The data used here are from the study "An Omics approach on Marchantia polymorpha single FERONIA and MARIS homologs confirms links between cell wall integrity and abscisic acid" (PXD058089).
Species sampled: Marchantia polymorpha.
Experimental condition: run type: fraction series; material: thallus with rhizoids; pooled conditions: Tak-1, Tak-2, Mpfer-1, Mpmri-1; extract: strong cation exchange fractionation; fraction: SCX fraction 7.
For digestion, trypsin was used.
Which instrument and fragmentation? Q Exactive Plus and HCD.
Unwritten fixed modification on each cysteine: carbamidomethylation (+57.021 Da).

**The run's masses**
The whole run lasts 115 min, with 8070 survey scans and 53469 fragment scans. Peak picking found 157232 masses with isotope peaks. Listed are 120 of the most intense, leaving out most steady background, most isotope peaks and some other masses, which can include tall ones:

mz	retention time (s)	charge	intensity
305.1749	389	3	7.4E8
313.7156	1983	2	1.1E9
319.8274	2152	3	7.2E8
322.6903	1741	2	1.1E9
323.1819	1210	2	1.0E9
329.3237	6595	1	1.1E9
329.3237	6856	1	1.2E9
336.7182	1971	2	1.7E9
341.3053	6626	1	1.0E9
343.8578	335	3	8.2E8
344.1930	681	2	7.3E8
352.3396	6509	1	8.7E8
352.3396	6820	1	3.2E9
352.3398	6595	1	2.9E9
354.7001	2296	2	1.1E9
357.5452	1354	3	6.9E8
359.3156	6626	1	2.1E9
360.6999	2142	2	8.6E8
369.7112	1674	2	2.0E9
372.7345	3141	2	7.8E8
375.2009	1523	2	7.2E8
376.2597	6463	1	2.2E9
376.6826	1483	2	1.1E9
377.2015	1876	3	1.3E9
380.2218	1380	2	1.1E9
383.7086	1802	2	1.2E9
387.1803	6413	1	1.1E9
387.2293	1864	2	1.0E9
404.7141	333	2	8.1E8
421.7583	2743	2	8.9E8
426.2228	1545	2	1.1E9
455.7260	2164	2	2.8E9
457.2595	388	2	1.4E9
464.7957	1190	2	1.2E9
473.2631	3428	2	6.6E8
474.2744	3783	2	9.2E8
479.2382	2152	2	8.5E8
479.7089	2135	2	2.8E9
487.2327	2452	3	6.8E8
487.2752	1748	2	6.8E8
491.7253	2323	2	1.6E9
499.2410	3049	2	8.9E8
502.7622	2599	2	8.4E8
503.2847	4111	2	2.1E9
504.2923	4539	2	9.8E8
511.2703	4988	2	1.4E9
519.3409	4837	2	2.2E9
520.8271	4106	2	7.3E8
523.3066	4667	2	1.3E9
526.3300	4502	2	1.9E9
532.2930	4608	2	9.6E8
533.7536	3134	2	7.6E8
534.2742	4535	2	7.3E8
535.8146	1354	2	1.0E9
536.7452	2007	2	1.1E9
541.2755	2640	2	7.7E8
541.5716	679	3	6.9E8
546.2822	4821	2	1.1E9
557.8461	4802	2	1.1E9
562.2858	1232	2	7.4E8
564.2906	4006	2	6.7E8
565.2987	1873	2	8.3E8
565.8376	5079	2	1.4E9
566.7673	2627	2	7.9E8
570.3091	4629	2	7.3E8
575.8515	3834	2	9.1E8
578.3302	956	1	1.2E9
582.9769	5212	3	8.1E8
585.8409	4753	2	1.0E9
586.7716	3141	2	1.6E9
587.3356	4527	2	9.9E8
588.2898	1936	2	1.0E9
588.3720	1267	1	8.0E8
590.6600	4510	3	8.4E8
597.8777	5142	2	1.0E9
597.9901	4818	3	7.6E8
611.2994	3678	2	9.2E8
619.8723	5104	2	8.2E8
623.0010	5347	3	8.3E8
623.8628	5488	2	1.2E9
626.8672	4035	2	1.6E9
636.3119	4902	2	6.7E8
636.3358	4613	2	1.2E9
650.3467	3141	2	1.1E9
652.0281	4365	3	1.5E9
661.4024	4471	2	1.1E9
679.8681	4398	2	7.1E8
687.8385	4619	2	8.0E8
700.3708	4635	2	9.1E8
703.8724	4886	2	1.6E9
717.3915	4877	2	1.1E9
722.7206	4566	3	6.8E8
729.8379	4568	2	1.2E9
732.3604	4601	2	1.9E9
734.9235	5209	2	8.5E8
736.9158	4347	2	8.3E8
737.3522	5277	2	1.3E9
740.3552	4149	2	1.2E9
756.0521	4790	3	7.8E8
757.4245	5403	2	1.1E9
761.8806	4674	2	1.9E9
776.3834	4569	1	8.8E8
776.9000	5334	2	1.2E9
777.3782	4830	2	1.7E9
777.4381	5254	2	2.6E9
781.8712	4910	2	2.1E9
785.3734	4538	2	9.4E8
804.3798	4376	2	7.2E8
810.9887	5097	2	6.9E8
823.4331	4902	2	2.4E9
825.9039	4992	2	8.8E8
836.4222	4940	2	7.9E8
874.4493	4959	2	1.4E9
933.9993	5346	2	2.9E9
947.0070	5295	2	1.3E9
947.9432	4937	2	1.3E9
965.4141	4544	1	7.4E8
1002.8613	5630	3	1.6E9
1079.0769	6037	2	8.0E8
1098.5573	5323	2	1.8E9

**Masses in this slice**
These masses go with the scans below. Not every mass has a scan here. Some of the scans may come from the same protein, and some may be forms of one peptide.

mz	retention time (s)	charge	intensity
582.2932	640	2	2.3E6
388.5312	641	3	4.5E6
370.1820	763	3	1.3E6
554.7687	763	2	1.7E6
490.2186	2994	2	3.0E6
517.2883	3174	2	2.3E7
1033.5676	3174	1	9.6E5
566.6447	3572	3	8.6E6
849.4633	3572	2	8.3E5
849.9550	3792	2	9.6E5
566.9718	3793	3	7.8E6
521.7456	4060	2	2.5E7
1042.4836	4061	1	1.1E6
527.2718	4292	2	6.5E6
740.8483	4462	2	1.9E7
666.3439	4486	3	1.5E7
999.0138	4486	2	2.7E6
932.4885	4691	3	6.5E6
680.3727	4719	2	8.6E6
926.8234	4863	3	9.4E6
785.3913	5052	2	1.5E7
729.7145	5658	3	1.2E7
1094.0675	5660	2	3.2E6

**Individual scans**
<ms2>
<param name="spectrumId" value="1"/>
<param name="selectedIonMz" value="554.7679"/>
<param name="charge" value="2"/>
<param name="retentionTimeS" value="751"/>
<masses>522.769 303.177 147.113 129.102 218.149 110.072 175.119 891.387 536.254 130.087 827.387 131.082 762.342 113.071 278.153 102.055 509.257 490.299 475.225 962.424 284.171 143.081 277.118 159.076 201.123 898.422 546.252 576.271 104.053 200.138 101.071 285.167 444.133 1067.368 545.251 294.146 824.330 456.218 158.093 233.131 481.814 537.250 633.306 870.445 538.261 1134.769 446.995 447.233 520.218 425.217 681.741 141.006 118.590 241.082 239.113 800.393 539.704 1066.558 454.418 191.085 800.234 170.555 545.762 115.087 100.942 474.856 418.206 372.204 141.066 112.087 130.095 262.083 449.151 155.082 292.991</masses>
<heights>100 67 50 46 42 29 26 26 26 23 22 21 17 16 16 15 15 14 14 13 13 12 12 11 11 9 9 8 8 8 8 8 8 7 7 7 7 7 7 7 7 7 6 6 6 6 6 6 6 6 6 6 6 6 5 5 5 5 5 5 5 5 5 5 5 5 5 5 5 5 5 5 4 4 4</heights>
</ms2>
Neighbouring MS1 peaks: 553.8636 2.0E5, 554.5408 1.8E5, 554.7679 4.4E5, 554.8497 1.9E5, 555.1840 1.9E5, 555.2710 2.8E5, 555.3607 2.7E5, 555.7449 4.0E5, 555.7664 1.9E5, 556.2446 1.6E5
Top hit: M[+15.9949]RTDLEEAK
Match confidence: secure, 99%
Lower-ranked matches: none
From: Uncharacterized protein (MARPO_0012s0190, A0A2R6XJF7)
Assigned peaks: E immonium at 102.055; M immonium at 104.053; R-NH3 immonium at 112.087; y1-H2O at 129.102; y1-NH3 at 130.087; y1 at 147.113; y2-H2O at 200.138; y2-NH3 at 201.123; y2 at 218.149; b4-CH4SO at 456.218; b4 at 520.218; precursor-CH4SO++ at 522.769; precursor-H2O++ at 545.762; precursor-NH3++ at 546.252; b5 at 633.306; b6 at 762.342; b7-CH4SO at 827.387; b7 at 891.387; b8-CH4SO at 898.422; b8 at 962.424

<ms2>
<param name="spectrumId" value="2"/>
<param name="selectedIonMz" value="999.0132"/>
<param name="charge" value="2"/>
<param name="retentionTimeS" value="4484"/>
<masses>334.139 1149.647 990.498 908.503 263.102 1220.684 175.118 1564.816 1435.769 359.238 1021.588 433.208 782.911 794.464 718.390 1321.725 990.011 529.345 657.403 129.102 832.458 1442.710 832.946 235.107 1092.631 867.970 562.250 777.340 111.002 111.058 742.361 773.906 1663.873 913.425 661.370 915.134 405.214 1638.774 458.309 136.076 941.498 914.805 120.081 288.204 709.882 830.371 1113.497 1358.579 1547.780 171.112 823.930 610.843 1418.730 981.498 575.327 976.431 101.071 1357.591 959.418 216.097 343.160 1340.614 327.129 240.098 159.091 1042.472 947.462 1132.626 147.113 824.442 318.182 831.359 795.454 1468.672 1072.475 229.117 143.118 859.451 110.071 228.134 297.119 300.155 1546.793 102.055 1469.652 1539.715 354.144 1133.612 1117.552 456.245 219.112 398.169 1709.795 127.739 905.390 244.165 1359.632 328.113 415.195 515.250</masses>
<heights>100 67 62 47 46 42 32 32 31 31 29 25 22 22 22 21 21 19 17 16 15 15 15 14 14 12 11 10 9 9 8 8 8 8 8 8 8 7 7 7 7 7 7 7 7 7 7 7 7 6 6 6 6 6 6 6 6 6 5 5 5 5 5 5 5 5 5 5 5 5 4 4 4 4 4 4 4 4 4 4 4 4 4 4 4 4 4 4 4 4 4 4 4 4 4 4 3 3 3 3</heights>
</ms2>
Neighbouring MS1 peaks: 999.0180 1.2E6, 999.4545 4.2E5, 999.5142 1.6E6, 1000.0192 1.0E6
Top hit: DFAVENTAGAINHQAVALR
Match confidence: secure, 99%
Lower-ranked matches: none
From: Pectinesterase (AXG93_323s1020, A0A176VSH2)
Assigned peaks: Q immonium at 101.071; E immonium at 102.055; H immonium at 110.071; F immonium at 120.081; int. AV-CO at 143.118; int. AV at 171.112; y1 at 175.118; int. NT at 216.097; int. FA at 219.112; int. IN at 228.134; int. VE at 229.117; a2 at 235.107; b2 at 263.102; y2 at 288.204; int. AVE at 300.155; int. FAV at 318.182; b3 at 334.139; int. VEN at 343.160; y3 at 359.238; a4 at 405.214; b4-H2O at 415.195; b4 at 433.208; y4 at 458.309; y5 at 529.345; b5 at 562.250; y11++ at 575.327; y12++ at 610.843; y6 at 657.403; y13++ at 661.370; y14-NH3++ at 709.882; y14++ at 718.390; y15-H2O++ at 773.906; b7 at 777.340; y15++ at 782.911; y7 at 794.464; y16-NH3++ at 823.930; b8-H2O at 830.371; b8-NH3 at 831.359; y16++ at 832.458; y17-NH3++ at 859.451; y17++ at 867.970; b9 at 905.390; y8 at 908.503; y18++ at 941.498; b10-NH3 at 959.418; b10 at 976.431; precursor-H2O++ at 990.011; precursor-NH3++ at 990.498; y9 at 1021.588; y10 at 1092.631; y11-NH3 at 1132.626; y11 at 1149.647; y12 at 1220.684; y13 at 1321.725; b13 at 1340.614; y14-NH3 at 1418.730; y14 at 1435.769; b14 at 1468.672; b15 at 1539.715; y15-H2O at 1546.793; y15-NH3 at 1547.780; y15 at 1564.816; b16 at 1638.774; y16 at 1663.873

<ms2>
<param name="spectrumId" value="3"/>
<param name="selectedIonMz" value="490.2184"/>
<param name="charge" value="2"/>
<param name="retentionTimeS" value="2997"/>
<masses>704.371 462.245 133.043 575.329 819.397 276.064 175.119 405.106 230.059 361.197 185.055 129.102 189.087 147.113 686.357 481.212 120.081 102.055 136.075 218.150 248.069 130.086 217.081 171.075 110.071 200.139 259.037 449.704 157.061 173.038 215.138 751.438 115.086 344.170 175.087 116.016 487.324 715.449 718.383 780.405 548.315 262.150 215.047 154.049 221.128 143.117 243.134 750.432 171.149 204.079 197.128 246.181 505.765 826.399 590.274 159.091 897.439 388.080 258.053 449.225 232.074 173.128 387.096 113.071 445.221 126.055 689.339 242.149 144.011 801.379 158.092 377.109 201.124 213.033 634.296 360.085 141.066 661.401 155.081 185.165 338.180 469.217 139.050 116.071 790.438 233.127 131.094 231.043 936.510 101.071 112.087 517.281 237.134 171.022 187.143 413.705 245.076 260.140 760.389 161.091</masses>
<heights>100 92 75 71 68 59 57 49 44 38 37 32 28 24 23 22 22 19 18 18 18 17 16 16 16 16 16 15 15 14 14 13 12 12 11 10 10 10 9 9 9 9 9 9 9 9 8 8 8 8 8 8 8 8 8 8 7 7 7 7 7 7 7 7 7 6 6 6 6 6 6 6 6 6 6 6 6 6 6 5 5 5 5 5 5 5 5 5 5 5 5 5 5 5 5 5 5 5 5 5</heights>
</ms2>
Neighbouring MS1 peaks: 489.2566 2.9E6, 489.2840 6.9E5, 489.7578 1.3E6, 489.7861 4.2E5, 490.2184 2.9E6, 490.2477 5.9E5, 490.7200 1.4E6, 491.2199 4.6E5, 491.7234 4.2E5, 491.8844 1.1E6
Top hit: CDELTWR
Match confidence: secure, 99%
Lower-ranked matches: none
From: Uncharacterized protein (MARPO_0012s0190, A0A2R6XJF7)
Assigned peaks: E immonium at 102.055; R-NH3 immonium at 112.087; a1 at 133.043; y1-NH3 at 158.092; W immonium at 159.091; y1 at 175.119; int. LT-CO at 187.143; int. LT-H2O at 197.128; int. LT at 215.138; int. DE-CO at 217.081; int. EL at 243.134; int. DE at 245.076; a2 at 248.069; b2-H2O at 258.053; b2 at 276.064; y2-NH3 at 344.170; y2 at 361.197; a3 at 377.109; b3-H2O at 387.096; b3 at 405.106; y3-NH3 at 445.221; y3 at 462.245; precursor-H2O++ at 481.212; y4 at 575.329; y5-H2O at 686.357; y5 at 704.371; y6 at 819.397

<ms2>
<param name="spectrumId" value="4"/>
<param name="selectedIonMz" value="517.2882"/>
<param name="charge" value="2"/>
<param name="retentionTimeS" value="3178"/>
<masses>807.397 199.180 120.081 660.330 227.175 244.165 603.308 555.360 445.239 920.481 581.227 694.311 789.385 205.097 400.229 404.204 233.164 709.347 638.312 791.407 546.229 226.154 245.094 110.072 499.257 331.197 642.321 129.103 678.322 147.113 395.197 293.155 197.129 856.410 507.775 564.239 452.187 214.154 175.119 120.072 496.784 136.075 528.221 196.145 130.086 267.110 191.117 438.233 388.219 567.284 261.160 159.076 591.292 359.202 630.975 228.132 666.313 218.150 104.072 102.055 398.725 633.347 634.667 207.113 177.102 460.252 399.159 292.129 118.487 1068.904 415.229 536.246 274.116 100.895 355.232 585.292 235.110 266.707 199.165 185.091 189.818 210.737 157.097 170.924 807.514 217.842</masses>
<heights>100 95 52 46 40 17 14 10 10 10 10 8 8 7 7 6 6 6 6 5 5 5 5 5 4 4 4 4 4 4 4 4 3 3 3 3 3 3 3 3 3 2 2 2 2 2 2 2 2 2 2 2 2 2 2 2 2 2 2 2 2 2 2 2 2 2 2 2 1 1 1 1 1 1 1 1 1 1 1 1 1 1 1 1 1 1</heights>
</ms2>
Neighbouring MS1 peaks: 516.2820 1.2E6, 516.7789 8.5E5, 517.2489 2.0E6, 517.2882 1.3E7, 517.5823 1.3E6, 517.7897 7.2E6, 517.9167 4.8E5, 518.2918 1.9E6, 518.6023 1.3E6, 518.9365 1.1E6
Top hit: LLFGSAGGSPK
Match confidence: secure, 99%
Lower-ranked matches: none
From: Peptidase A1 domain-containing protein (AXG93_1962s1490, A0A176WG21)
Assigned peaks: F immonium at 120.081; y1-H2O at 129.103; y1-NH3 at 130.086; y1 at 147.113; int. SP-CO at 157.097; int. SA at 159.076; int. FG-CO at 177.102; int. SP at 185.091; a2 at 199.180; int. FG at 205.097; y2-H2O at 226.154; b2 at 227.175; int. LF-CO at 233.164; y2 at 244.165; int. LF at 261.160; int. FGS-H2O at 274.116; int. FGS at 292.129; y7-H2O++ at 293.155; y3 at 331.197; y4 at 388.219; y9-H2O++ at 395.197; y9++ at 404.204; y5 at 445.239; y7-H2O at 585.292; y7 at 603.308; y8-H2O at 642.321; y8 at 660.330; y9-H2O at 789.385; y9 at 807.397; y10 at 920.481

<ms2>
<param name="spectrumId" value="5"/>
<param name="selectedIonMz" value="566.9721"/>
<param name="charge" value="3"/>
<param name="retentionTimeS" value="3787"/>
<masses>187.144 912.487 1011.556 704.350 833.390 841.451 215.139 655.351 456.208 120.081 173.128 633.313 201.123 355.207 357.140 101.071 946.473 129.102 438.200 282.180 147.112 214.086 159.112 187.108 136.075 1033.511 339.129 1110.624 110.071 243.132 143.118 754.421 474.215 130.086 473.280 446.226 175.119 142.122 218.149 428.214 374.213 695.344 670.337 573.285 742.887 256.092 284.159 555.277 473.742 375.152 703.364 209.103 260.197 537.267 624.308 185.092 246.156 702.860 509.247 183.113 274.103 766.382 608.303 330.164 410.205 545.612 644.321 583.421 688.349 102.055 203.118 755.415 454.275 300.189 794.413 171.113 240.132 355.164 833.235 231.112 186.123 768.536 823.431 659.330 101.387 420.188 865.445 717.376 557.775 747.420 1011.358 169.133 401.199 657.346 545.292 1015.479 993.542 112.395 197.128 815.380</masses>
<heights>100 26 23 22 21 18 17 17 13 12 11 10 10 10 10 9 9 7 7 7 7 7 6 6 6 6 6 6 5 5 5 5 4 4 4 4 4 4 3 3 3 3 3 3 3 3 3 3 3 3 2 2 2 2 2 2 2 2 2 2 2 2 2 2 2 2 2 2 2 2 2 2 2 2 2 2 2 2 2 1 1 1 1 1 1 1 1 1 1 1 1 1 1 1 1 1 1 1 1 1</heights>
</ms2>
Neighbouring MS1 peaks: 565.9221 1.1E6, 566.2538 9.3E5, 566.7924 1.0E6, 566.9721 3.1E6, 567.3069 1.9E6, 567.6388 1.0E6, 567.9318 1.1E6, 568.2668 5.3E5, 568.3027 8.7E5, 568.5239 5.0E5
Top hit: TIN[+0.9840]GTTVVASVSNVHAK
Match confidence: secure, 98%
Lower-ranked matches: none
From: Uncharacterized protein (MARPO_0012s0190, A0A2R6XJF7)
Assigned peaks: H immonium at 110.071; y1-H2O at 129.102; y1-NH3 at 130.086; int. VA-CO at 143.118; y1 at 147.112; int. SV-CO at 159.112; int. VA at 171.113; int. SV at 187.108; a2 at 187.144; b2-H2O at 197.128; y2-NH3 at 201.123; int. HA at 209.103; b2 at 215.139; y2 at 218.149; int. N[+0.9840]GT-H2O at 256.092; int. N[+0.9840]GT at 274.103; int. TVV-H2O at 282.180; int. TVV at 300.189; b3 at 330.164; y3 at 355.207; int. N[+0.9840]GTT at 375.152; y4 at 454.275; y6 at 655.351; b7-H2O at 670.337; b7 at 688.349; y15++ at 742.887; y7 at 754.421; y8 at 841.451; y9 at 912.487; y10-H2O at 993.542; y10 at 1011.556; y11 at 1110.624

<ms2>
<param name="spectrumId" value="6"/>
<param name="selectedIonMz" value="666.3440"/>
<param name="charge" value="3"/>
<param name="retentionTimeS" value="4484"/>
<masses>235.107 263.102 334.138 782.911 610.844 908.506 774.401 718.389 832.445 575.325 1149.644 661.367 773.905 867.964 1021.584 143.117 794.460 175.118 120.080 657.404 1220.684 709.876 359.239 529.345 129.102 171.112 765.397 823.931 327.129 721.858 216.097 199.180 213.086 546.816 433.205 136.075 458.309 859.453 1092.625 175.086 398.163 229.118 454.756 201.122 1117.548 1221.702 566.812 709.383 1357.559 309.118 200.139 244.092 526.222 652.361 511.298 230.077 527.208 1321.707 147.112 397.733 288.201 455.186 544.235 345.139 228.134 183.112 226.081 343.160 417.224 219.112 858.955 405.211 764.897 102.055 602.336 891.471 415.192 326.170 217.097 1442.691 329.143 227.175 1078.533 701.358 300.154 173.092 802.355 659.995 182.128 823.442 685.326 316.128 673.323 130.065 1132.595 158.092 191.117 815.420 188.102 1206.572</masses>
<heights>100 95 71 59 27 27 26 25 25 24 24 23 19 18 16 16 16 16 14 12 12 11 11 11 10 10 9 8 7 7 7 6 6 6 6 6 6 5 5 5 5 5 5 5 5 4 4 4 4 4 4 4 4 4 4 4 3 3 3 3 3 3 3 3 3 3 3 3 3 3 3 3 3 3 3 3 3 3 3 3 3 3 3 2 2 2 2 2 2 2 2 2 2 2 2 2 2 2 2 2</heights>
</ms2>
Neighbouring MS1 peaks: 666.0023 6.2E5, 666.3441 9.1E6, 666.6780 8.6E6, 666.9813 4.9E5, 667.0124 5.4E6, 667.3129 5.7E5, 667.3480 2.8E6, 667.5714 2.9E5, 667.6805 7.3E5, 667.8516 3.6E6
The same neutral mass as scan 2, in a different charge state and at about the same time. The peaks in common include that scan's y11++, y12, y12++, y13++, y14++, y15++, y16++ and y17++.
Top hit: DFAVENTAGAINHQAVALR
Match confidence: secure, 99%
Lower-ranked matches: none
From: Pectinesterase (AXG93_323s1020, A0A176VSH2)
Assigned peaks: E immonium at 102.055; F immonium at 120.080; int. AV-CO at 143.117; y1-NH3 at 158.092; int. AV at 171.112; int. TA at 173.092; y1 at 175.118; int. NT-CO at 188.102; int. FA-CO at 191.117; int. IN-CO at 200.139; int. VE-CO at 201.122; int. NT at 216.097; int. FA at 219.112; int. EN-H2O at 226.081; int. IN at 228.134; int. VE at 229.118; a2 at 235.107; int. EN at 244.092; b2 at 263.102; y2 at 288.201; int. AVE at 300.154; b3-H2O at 316.128; int. ENT-H2O at 327.129; b3 at 334.138; int. VEN at 343.160; int. ENT at 345.139; y3 at 359.239; y7++ at 397.733; a4 at 405.211; b4-H2O at 415.192; b4 at 433.205; y8++ at 454.756; y4 at 458.309; y9++ at 511.298; y5 at 529.345; b5-H2O at 544.235; y10++ at 546.816; y11-NH3++ at 566.812; y11++ at 575.325; y12-NH3++ at 602.336; y12++ at 610.844; y13-H2O++ at 652.361; y6 at 657.404; y13++ at 661.367; y14-H2O++ at 709.383; y14-NH3++ at 709.876; y14++ at 718.389; y15-H2O++ at 773.905; y15-NH3++ at 774.401; y15++ at 782.911; y7 at 794.460; y16-H2O++ at 823.442; y16-NH3++ at 823.931; y16++ at 832.445; y17-H2O++ at 858.955; y17-NH3++ at 859.453; y17++ at 867.964; y8-NH3 at 891.471; y8 at 908.506; y9 at 1021.584; y10 at 1092.625; y11 at 1149.644; y12 at 1220.684

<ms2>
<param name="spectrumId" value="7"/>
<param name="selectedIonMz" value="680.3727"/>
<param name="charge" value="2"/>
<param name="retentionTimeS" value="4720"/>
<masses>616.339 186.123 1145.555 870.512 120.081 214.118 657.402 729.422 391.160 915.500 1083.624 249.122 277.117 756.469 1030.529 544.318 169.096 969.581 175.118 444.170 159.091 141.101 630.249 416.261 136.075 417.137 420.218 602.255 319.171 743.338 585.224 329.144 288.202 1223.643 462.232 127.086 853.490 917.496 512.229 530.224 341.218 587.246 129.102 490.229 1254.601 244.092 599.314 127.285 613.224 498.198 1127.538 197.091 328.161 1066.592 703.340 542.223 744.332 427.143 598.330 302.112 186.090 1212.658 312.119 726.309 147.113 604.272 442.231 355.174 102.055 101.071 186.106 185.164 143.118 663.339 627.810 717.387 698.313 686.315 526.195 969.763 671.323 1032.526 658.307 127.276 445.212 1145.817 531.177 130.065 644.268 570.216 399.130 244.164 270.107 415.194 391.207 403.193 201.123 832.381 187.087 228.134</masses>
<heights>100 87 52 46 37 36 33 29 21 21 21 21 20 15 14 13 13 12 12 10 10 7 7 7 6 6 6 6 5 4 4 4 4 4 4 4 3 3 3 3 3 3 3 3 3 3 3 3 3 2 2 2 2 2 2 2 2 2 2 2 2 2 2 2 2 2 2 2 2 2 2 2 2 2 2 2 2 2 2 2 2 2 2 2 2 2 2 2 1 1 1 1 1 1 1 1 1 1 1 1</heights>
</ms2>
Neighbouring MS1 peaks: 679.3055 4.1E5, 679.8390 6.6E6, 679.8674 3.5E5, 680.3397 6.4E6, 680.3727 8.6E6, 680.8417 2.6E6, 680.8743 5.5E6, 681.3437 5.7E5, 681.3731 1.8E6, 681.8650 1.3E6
Top hit: FENVNVLQQLR
Match confidence: secure, 99%
Lower-ranked matches: none
From: Uncharacterized protein (MARPO_0012s0190, A0A2R6XJF7)
Assigned peaks: Q immonium at 101.071; E immonium at 102.055; F immonium at 120.081; y1 at 175.118; a2 at 249.122; b2 at 277.117; y2 at 288.202; int. NVN at 328.161; int. VLQ at 341.218; b3 at 391.160; y3 at 416.261; a4 at 462.232; b4 at 490.229; y4 at 544.318; b5-NH3 at 587.246; b5 at 604.272; y5 at 657.402; b6-NH3 at 686.315; b6 at 703.340; y6 at 756.469; y7-NH3 at 853.490; y7 at 870.512; y8 at 969.581; y9-NH3 at 1066.592; y9 at 1083.624; y10 at 1212.658
Likely also present: NVDDWLPVTGSR [z=2] - b2 at 214.118; y3 at 319.171; b3 at 329.144; y4 at 420.218; b4 at 444.170; y6 at 616.339; b5 at 630.249; y7 at 729.422; b6 at 743.338; y8 at 915.500; y9 at 1030.529; y10 at 1145.555

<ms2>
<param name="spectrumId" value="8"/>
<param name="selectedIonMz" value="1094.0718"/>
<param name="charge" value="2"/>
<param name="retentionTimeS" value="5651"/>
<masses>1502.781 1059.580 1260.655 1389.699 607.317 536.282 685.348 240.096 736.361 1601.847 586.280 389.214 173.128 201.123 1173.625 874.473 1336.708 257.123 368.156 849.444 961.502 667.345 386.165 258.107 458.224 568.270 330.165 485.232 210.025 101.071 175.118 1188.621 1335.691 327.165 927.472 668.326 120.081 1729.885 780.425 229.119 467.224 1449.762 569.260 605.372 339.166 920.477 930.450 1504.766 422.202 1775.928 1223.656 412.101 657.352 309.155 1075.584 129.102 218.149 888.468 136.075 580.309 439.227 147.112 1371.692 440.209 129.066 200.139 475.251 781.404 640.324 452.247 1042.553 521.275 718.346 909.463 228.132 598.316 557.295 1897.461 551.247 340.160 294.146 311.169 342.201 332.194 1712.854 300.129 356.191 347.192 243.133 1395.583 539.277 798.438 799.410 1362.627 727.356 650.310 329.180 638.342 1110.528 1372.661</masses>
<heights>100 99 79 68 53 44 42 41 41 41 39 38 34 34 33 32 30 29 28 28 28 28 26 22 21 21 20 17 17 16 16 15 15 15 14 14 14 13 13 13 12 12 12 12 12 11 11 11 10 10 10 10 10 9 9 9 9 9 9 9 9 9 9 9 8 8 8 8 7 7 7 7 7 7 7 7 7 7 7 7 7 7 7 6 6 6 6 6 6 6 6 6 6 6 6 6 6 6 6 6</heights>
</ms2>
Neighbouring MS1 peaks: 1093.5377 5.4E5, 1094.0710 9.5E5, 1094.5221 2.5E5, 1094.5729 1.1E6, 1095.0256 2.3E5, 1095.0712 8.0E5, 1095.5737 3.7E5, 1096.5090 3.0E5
Top hit: TVEQQVLESNPLLEAFGNAK
Match confidence: secure, 99%
Lower-ranked matches: none
From: Uncharacterized protein (MARPO_0012s0190, A0A2R6XJF7)
Assigned peaks: Q immonium at 101.071; F immonium at 120.081; y1-H2O at 129.102; y1 at 147.112; a2 at 173.128; y2-H2O at 200.139; b2 at 201.123; y2 at 218.149; int. QV at 228.132; int. VE at 229.119; int. EQ-H2O at 240.096; int. LE at 243.133; int. QQ at 257.123; int. EQ at 258.107; b3 at 330.165; y3 at 332.194; int. VLE at 342.201; int. QQV at 356.191; int. EQQ-H2O at 368.156; int. EQQ at 386.165; y4 at 389.214; b4-H2O at 440.209; b4 at 458.224; int. VEQQ at 485.232; y5 at 536.282; b5-H2O at 568.270; b5-NH3 at 569.260; b5 at 586.280; y6 at 607.317; a6 at 657.352; b6-H2O at 667.345; b6-NH3 at 668.326; b6 at 685.348; y7-H2O at 718.346; y7 at 736.361; b7-H2O at 780.425; b7-NH3 at 781.404; b7 at 798.438; y8 at 849.444; b8-H2O at 909.463; y17-H2O++ at 920.477; b8 at 927.472; y10-NH3 at 1042.553; y10 at 1059.580; y11 at 1173.625; y12 at 1260.655; y13-H2O at 1371.692; y13-NH3 at 1372.661; y13 at 1389.699; y14 at 1502.781; y15 at 1601.847

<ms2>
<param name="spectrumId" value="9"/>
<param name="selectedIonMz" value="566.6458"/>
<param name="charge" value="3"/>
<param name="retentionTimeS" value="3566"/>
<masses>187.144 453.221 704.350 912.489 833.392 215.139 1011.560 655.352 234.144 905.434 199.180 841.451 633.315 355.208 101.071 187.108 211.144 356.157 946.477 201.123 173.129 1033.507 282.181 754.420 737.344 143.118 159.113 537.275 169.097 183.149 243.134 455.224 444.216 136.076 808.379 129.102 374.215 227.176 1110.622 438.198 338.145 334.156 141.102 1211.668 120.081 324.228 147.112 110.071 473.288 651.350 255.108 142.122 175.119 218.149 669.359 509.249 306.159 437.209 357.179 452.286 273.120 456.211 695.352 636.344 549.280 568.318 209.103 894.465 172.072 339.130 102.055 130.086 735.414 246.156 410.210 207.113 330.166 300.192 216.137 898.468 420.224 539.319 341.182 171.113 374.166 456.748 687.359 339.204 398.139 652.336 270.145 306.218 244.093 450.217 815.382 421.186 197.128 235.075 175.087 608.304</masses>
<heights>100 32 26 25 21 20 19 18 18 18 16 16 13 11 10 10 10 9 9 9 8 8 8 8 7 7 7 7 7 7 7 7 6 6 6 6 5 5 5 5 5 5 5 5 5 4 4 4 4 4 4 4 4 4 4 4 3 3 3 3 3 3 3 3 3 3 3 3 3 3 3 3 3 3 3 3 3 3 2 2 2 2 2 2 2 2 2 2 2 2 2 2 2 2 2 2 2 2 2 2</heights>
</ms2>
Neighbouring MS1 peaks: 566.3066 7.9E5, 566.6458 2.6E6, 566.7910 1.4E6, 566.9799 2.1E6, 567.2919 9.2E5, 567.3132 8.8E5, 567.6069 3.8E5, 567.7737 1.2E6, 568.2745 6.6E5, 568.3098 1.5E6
Against scan 5, the neutral mass is about 0.98 Da lighter. The peaks in common include scan 5's y2, y3, y6, y7, y8, y9, y10 and y11. Moved by the same mass: scan 5's b7 to 687.359.
Top hit: TINGTTVVASVSNVHAK
Match confidence: secure, 99%
Lower-ranked matches: none
From: Uncharacterized protein (MARPO_0012s0190, A0A2R6XJF7)
Assigned peaks: H immonium at 110.071; y1-H2O at 129.102; y1-NH3 at 130.086; y1 at 147.112; a2 at 187.144; b2-H2O at 197.128; y2-NH3 at 201.123; b2 at 215.139; y2 at 218.149; int. NGT-H2O at 255.108; int. NGT at 273.120; y3 at 355.208; int. NGTT at 374.166; y9++ at 456.748; y5 at 568.318; y6 at 655.352; b7-H2O at 669.359; b7 at 687.359; y7 at 754.420; y8 at 841.451; y9 at 912.489; y10 at 1011.560; y11 at 1110.622; y12 at 1211.668
Likely also present: VSLEACVQAR [z=2] - y1 at 175.119; b2 at 187.108; y2 at 246.156; b3 at 300.192; y3 at 374.215; y5 at 633.315; y6 at 704.350; y7 at 833.392; y8 at 946.477; y9 at 1033.507

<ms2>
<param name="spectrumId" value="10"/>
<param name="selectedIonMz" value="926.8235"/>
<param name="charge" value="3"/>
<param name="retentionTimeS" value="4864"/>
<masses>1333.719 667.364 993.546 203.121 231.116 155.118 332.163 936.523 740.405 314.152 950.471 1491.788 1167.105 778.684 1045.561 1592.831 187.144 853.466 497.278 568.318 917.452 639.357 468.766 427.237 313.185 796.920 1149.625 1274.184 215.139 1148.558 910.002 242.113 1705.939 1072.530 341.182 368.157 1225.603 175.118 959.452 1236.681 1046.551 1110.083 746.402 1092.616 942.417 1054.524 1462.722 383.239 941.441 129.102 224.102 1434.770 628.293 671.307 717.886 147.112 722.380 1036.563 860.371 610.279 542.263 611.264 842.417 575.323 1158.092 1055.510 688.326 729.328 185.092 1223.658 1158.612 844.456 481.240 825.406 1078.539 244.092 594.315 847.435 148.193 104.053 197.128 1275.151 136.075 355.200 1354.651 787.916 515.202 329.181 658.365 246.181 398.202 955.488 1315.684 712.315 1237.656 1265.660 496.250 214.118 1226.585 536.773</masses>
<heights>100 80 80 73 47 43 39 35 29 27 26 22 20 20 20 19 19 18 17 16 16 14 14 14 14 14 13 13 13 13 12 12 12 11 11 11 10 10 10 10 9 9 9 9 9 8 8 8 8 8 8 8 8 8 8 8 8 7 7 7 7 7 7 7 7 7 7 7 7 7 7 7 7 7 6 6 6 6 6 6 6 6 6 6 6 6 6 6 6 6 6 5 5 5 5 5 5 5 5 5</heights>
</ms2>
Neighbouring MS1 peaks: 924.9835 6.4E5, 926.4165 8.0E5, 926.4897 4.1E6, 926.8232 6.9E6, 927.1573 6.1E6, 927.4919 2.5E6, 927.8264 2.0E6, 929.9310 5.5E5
Top hit: VMTLNEGDVILTGTPSGVGPVTAGQHVK with an M+1 precursor
Match confidence: secure, 99%
Lower-ranked matches: none
From: Fumarylacetoacetase-like C-terminal domain-containing protein (AXG93_2396s1250, A0A176VD29)
Assigned peaks: M immonium at 104.053; y1-H2O at 129.102; y1 at 147.112; int. PS at 185.092; int. TL-CO at 187.144; int. PV at 197.128; a2 at 203.121; int. GVG at 214.118; int. TL at 215.139; int. PSG-H2O at 224.102; b2 at 231.116; int. PSG at 242.113; int. NE at 244.092; y2 at 246.181; b3-H2O at 314.152; int. TLN at 329.181; b3 at 332.163; int. PSGV at 341.182; int. GPVT at 355.200; y3 at 383.239; int. PSGVG at 398.202; b4-H2O at 427.237; y9++ at 468.766; y10++ at 497.278; b5-NH3 at 542.263; y5 at 568.318; y12++ at 575.323; y6 at 639.357; y14-H2O++ at 658.365; y14++ at 667.364; b6-NH3 at 671.307; b6 at 688.326; y15++ at 717.886; y7 at 740.405; y16++ at 746.402; y17-H2O++ at 787.916; y17++ at 796.920; y18-H2O++ at 844.456; y18++ at 853.466; b8 at 860.371; y19++ at 910.002; y9 at 936.523; b9-H2O at 941.441; b9-NH3 at 942.417; b9 at 959.452; y10 at 993.546; y22-H2O++ at 1036.563; y22++ at 1045.561; b10-H2O at 1054.524; b10-NH3 at 1055.510; b10 at 1072.530; y11 at 1092.616; y23++ at 1110.083; y12 at 1149.625; y24-H2O++ at 1158.092; y24++ at 1167.105; y25++ at 1223.658; y13 at 1236.681; y26-NH3++ at 1265.660; y26++ at 1274.184; y14 at 1333.719; y15 at 1434.770; y16 at 1491.788; y17 at 1592.831; y18 at 1705.939

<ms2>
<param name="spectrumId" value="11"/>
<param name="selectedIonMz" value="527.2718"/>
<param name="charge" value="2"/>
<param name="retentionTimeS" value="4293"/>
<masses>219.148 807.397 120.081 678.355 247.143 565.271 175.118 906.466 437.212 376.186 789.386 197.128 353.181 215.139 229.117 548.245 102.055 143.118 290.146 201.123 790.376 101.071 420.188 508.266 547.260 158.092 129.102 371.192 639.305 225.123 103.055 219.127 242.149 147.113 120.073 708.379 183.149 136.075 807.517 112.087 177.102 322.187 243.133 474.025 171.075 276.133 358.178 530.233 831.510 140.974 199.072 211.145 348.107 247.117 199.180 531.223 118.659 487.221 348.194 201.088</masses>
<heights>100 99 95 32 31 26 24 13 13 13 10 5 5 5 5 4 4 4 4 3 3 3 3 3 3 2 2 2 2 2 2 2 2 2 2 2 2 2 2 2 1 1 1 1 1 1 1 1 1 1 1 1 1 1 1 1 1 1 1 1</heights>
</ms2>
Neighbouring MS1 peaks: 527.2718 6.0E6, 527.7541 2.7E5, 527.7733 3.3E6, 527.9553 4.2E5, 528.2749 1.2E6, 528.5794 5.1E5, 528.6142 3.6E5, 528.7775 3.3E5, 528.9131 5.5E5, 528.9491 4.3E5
Top hit: FVEIQFDR
Match confidence: secure, 99%
Lower-ranked matches: none
From: Uncharacterized protein (MARPO_0012s0190, A0A2R6XJF7)
Assigned peaks: Q immonium at 101.071; E immonium at 102.055; R-NH3 immonium at 112.087; F immonium at 120.081; y1-NH3 at 158.092; y1 at 175.118; int. VE-CO at 201.123; int. EI-CO at 215.139; a2 at 219.148; int. EI-H2O at 225.123; int. VE at 229.117; int. IQ at 242.149; int. EI at 243.133; b2 at 247.143; int. QF at 276.133; y2 at 290.146; a3 at 348.194; int. EIQ-H2O at 353.181; b3-H2O at 358.178; int. EIQ at 371.192; b3 at 376.186; y3-NH3 at 420.188; y3 at 437.212; y4-H2O at 547.260; y4-NH3 at 548.245; y4 at 565.271; y5 at 678.355; y6-H2O at 789.386; y6-NH3 at 790.376; y6 at 807.397; y7 at 906.466

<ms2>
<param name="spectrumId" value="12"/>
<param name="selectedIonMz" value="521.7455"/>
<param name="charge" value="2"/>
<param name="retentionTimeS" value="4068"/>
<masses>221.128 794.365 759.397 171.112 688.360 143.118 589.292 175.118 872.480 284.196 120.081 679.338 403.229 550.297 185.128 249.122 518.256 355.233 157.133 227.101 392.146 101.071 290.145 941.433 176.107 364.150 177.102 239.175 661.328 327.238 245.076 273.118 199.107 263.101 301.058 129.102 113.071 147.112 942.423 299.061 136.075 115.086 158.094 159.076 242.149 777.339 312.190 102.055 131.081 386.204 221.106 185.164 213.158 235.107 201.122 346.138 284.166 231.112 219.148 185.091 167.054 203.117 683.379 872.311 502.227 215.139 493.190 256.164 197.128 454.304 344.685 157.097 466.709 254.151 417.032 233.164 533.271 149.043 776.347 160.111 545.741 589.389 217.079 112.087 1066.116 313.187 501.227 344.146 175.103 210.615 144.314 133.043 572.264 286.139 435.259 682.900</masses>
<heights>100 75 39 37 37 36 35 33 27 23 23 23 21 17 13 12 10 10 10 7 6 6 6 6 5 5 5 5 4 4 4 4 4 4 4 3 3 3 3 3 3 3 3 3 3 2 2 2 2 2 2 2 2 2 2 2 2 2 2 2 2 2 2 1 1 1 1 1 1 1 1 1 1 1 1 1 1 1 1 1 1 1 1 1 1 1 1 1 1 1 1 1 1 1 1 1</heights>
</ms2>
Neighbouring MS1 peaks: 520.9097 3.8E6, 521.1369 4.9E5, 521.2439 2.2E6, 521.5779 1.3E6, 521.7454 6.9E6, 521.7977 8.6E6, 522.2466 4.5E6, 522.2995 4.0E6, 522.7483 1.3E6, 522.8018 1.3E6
Top hit: TFDEFIDR
Match confidence: secure, 99%
Lower-ranked matches: none
From: Uncharacterized protein (MARPO_0012s0190, A0A2R6XJF7)
Assigned peaks: E immonium at 102.055; R-NH3 immonium at 112.087; F immonium at 120.081; y1-NH3 at 158.094; y1 at 175.118; int. DE-CO at 217.079; a2 at 221.128; b2-H2O at 231.112; int. FD-CO at 235.107; int. DE at 245.076; b2 at 249.122; int. FD at 263.101; y2-NH3 at 273.118; y2 at 290.145; b3-H2O at 346.138; b3 at 364.150; y3-NH3 at 386.204; int. FDE at 392.146; y3 at 403.229; b4 at 493.190; y4-NH3 at 533.271; y4 at 550.297; y5-H2O at 661.328; y5 at 679.338; y6-NH3 at 777.339; y6 at 794.365; y7 at 941.433
Likely also present: AVLAVADLDR [z=2] - b2 at 171.112; b3 at 284.196; b4 at 355.233; b5 at 454.304; y4 at 518.256; y5 at 589.292; y6 at 688.360; y7 at 759.397; y8 at 872.480

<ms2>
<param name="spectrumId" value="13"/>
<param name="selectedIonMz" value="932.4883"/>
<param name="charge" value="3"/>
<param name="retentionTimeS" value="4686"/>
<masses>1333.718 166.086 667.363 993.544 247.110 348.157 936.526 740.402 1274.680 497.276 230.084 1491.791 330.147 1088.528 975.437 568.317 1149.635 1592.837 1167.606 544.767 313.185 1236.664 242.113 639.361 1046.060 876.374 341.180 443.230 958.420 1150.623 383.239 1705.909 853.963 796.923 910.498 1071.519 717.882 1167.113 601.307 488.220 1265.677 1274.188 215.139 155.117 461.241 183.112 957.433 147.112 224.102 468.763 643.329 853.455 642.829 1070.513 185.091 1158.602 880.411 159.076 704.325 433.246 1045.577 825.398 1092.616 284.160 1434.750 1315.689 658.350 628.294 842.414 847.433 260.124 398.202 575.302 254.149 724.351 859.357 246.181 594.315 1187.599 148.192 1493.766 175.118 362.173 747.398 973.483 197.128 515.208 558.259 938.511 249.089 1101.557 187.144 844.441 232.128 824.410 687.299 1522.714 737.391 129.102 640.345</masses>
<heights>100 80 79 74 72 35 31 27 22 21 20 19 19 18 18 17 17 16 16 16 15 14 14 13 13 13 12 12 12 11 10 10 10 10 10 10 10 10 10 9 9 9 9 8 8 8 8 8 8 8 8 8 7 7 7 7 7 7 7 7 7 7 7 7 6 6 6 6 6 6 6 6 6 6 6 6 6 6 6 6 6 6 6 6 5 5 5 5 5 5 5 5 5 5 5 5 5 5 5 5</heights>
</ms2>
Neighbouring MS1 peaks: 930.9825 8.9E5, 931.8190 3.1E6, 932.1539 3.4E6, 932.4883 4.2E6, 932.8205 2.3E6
Top hit: VM[+15.9949]TLNEGDVILTGTPSGVGPVTAGQHVK with an M+2 precursor
Match confidence: secure, 99%
Lower-ranked matches: none
From: Fumarylacetoacetase-like C-terminal domain-containing protein (AXG93_2396s1250, A0A176VD29)
Assigned peaks: y1-H2O at 129.102; y1 at 147.112; int. TG at 159.076; b2-CH4SO at 183.112; int. PS at 185.091; int. TL-CO at 187.144; int. PV at 197.128; int. TL at 215.139; int. PSG-H2O at 224.102; int. PSG at 242.113; y2 at 246.181; b2 at 247.110; int. M[+15.9949]T at 249.089; int. VGP at 254.149; int. TGT at 260.124; b3-CH4SO at 284.160; b3-H2O at 330.147; int. PSGV at 341.180; b3 at 348.157; int. M[+15.9949]TL at 362.173; y3 at 383.239; int. PSGVG at 398.202; a4 at 433.246; b4-H2O at 443.230; b4 at 461.241; y9++ at 468.763; y10++ at 497.276; b5-NH3 at 558.259; y5 at 568.317; y6 at 639.361; y14-H2O++ at 658.350; y14++ at 667.363; b6-NH3 at 687.299; b6 at 704.325; y15++ at 717.882; y16-H2O++ at 737.391; y7 at 740.402; y17++ at 796.923; y18++ at 853.455; y18++ iso1 at 853.963; b8-NH3 at 859.357; b8 at 876.374; y9 at 936.526; b9-H2O at 957.433; b9-NH3 at 958.420; b9 at 975.437; y10 at 993.544; b10-H2O at 1070.513; b10-H2O iso1 at 1071.519; b10 at 1088.528; y11 at 1092.616; y23-NH3++ at 1101.557; y12 at 1149.635; y24-NH3++ at 1158.602; y24++ at 1167.113; y24++ iso1 at 1167.606; y13 at 1236.664; y14 at 1333.718; y15 at 1434.750; y16 at 1491.791; y17 at 1592.837; y18 at 1705.909

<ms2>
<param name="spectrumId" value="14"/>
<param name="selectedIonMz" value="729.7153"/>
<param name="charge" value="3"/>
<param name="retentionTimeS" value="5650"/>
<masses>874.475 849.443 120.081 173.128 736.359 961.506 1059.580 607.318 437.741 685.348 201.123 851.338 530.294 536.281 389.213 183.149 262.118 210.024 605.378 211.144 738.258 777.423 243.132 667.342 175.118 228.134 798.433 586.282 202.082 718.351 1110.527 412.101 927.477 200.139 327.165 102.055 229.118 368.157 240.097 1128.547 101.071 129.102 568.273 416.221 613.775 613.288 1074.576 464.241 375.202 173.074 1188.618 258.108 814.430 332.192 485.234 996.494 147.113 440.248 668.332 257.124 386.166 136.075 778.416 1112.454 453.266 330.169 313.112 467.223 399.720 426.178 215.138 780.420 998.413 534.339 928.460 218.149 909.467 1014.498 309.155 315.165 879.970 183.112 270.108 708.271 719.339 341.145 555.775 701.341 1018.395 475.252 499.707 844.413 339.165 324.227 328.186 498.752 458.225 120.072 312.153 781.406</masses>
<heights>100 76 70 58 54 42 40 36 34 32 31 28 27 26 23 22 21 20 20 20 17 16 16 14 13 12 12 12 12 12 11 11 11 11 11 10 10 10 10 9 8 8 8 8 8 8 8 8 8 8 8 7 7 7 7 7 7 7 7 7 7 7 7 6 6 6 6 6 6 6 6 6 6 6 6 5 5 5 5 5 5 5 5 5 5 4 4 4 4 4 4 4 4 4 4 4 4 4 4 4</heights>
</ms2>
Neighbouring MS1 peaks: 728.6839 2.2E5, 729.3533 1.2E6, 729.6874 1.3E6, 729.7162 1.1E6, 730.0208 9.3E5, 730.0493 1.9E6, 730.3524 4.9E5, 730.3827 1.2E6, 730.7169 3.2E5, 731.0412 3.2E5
Same neutral mass as scan 8, at another charge and at about the same time. The peaks in common include that scan's y2, y3, y4, y5, y6, y7, y8 and y10.
Top hit: TVEQQVLESNPLLEAFGNAK
Match confidence: secure, 99%
Lower-ranked matches: none
From: Uncharacterized protein (MARPO_0012s0190, A0A2R6XJF7)
Assigned peaks: Q immonium at 101.071; E immonium at 102.055; F immonium at 120.081; y1-H2O at 129.102; y1 at 147.113; a2 at 173.128; b2-H2O at 183.112; int. PL-CO at 183.149; y2-H2O at 200.139; b2 at 201.123; int. SN at 202.082; int. PL at 211.144; int. LE-CO at 215.138; y2 at 218.149; int. QV at 228.134; int. VE at 229.118; int. EQ-H2O at 240.097; int. LE at 243.132; int. QQ at 257.124; int. EQ at 258.108; b3-H2O at 312.153; y3-NH3 at 315.165; int. PLL at 324.227; b3 at 330.169; y3 at 332.192; int. EQQ-H2O at 368.157; int. EQQ at 386.166; y4 at 389.213; y8-H2O++ at 416.221; int. PLLE at 453.266; b4 at 458.225; int. VEQQ at 485.234; y10++ at 530.294; y5 at 536.281; b5-H2O at 568.273; b5 at 586.282; y6 at 607.318; b6-H2O at 667.342; b6 at 685.348; y7-H2O at 718.351; y7-NH3 at 719.339; y7 at 736.359; b7-H2O at 780.420; b7-NH3 at 781.406; b7 at 798.433; y8 at 849.443; b8-H2O at 909.467; b8 at 927.477; b9-H2O at 996.494; b9 at 1014.498; y10 at 1059.580; b10 at 1128.547

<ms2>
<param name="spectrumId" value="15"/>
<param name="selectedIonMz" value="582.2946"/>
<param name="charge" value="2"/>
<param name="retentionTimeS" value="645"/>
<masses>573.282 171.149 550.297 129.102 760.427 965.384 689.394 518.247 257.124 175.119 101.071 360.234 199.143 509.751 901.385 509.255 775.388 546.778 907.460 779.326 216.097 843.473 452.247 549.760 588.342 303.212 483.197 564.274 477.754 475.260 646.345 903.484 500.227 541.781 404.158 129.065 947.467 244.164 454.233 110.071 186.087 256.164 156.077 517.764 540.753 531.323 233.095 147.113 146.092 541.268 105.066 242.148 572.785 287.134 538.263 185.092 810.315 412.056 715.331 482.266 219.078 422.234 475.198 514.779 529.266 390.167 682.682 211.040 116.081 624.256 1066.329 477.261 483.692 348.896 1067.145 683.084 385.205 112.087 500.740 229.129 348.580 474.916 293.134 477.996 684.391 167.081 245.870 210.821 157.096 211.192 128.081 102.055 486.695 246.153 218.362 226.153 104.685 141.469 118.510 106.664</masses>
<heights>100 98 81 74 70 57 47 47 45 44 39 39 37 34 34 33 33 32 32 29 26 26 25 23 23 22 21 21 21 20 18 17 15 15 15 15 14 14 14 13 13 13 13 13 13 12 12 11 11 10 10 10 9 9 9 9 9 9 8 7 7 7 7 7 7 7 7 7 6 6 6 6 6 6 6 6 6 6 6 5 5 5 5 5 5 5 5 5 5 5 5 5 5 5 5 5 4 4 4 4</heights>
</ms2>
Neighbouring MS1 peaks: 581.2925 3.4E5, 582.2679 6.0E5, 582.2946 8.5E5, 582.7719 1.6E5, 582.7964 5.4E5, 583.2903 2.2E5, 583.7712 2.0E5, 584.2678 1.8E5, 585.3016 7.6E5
Top hit: AGQM[+15.9949]ATLDGKR
Match confidence: secure, 99%
Lower-ranked matches: none
From: Uncharacterized protein (MARPO_0012s0190, A0A2R6XJF7)
Assigned peaks: a2 at 101.071; R-NH3 immonium at 112.087; b2 at 129.065; y1 at 175.119; a3 at 229.129; b3 at 257.124; y2 at 303.212; y3 at 360.234; b4 at 404.158; y8-CH4SO++ at 422.234; y8++ at 454.233; b5 at 475.198; y4 at 475.260; y9-H2O++ at 509.255; y9-NH3++ at 509.751; y10-CH4SO++ at 514.779; y10-NH3++ at 538.263; y10++ at 546.778; precursor-CH4SO++ at 550.297; precursor-H2O++ at 573.282; y5 at 588.342; y6 at 689.394; y7 at 760.427; y8 at 907.460
Likely also present: VVGEGGM[+15.9949]PGAHH [z=2] - y1 at 156.077; b2 at 199.143; b3 at 256.164; y2 at 293.134; b4 at 385.205; y5 at 518.247; y8 at 779.326; y10 at 965.384

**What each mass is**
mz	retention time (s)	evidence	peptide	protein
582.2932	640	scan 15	AGQM[+15.9949]ATLDGKR	Uncharacterized protein (A0A2R6XJF7)
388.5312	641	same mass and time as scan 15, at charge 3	AGQM[+15.9949]ATLDGKR	Uncharacterized protein (A0A2R6XJF7)
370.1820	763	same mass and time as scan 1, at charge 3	M[+15.9949]RTDLEEAK	Uncharacterized protein (A0A2R6XJF7)
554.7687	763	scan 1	M[+15.9949]RTDLEEAK	Uncharacterized protein (A0A2R6XJF7)
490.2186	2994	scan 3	CDELTWR	Uncharacterized protein (A0A2R6XJF7)
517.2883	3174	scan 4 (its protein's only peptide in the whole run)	LLFGSAGGSPK	Peptidase A1 domain-containing protein (A0A176WG21) (rests on one peptide)
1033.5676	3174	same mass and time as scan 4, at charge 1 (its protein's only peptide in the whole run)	LLFGSAGGSPK	Peptidase A1 domain-containing protein (A0A176WG21) (rests on one peptide)
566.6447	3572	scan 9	TINGTTVVASVSNVHAK	Uncharacterized protein (A0A2R6XJF7)
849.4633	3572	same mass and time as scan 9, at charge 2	TINGTTVVASVSNVHAK	Uncharacterized protein (A0A2R6XJF7)
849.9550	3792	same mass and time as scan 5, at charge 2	TIN[+0.9840]GTTVVASVSNVHAK	Uncharacterized protein (A0A2R6XJF7)
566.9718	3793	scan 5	TIN[+0.9840]GTTVVASVSNVHAK	Uncharacterized protein (A0A2R6XJF7)
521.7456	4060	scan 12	TFDEFIDR	Uncharacterized protein (A0A2R6XJF7)
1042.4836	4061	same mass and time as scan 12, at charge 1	TFDEFIDR	Uncharacterized protein (A0A2R6XJF7)
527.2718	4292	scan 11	FVEIQFDR	Uncharacterized protein (A0A2R6XJF7)
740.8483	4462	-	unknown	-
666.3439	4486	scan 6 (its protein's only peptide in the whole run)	DFAVENTAGAINHQAVALR	Pectinesterase (A0A176VSH2) (rests on one peptide)
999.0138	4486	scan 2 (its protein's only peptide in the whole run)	DFAVENTAGAINHQAVALR	Pectinesterase (A0A176VSH2) (rests on one peptide)
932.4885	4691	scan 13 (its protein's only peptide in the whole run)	VM[+15.9949]TLNEGDVILTGTPSGVGPVTAGQHVK with an M+2 precursor	Fumarylacetoacetase-like C-terminal domain-containing protein (A0A176VD29) (rests on one peptide)
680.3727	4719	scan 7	FENVNVLQQLR	Uncharacterized protein (A0A2R6XJF7)
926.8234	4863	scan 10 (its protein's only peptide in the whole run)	VMTLNEGDVILTGTPSGVGPVTAGQHVK with an M+1 precursor	Fumarylacetoacetase-like C-terminal domain-containing protein (A0A176VD29) (rests on one peptide)
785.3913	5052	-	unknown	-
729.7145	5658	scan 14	TVEQQVLESNPLLEAFGNAK	Uncharacterized protein (A0A2R6XJF7)
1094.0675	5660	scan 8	TVEQQVLESNPLLEAFGNAK	Uncharacterized protein (A0A2R6XJF7)

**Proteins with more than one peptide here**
- Scans 1, 3, 5, 7, 8, 9, 11, 12, 14 and 15: 8 peptides of Uncharacterized protein (MARPO_0012s0190, A0A2R6XJF7). These scans cover residues 38-54, 185-204, 217-224, 641-651, 671-678, 720-730, 897-903 and 910-918 of its 1836 residues.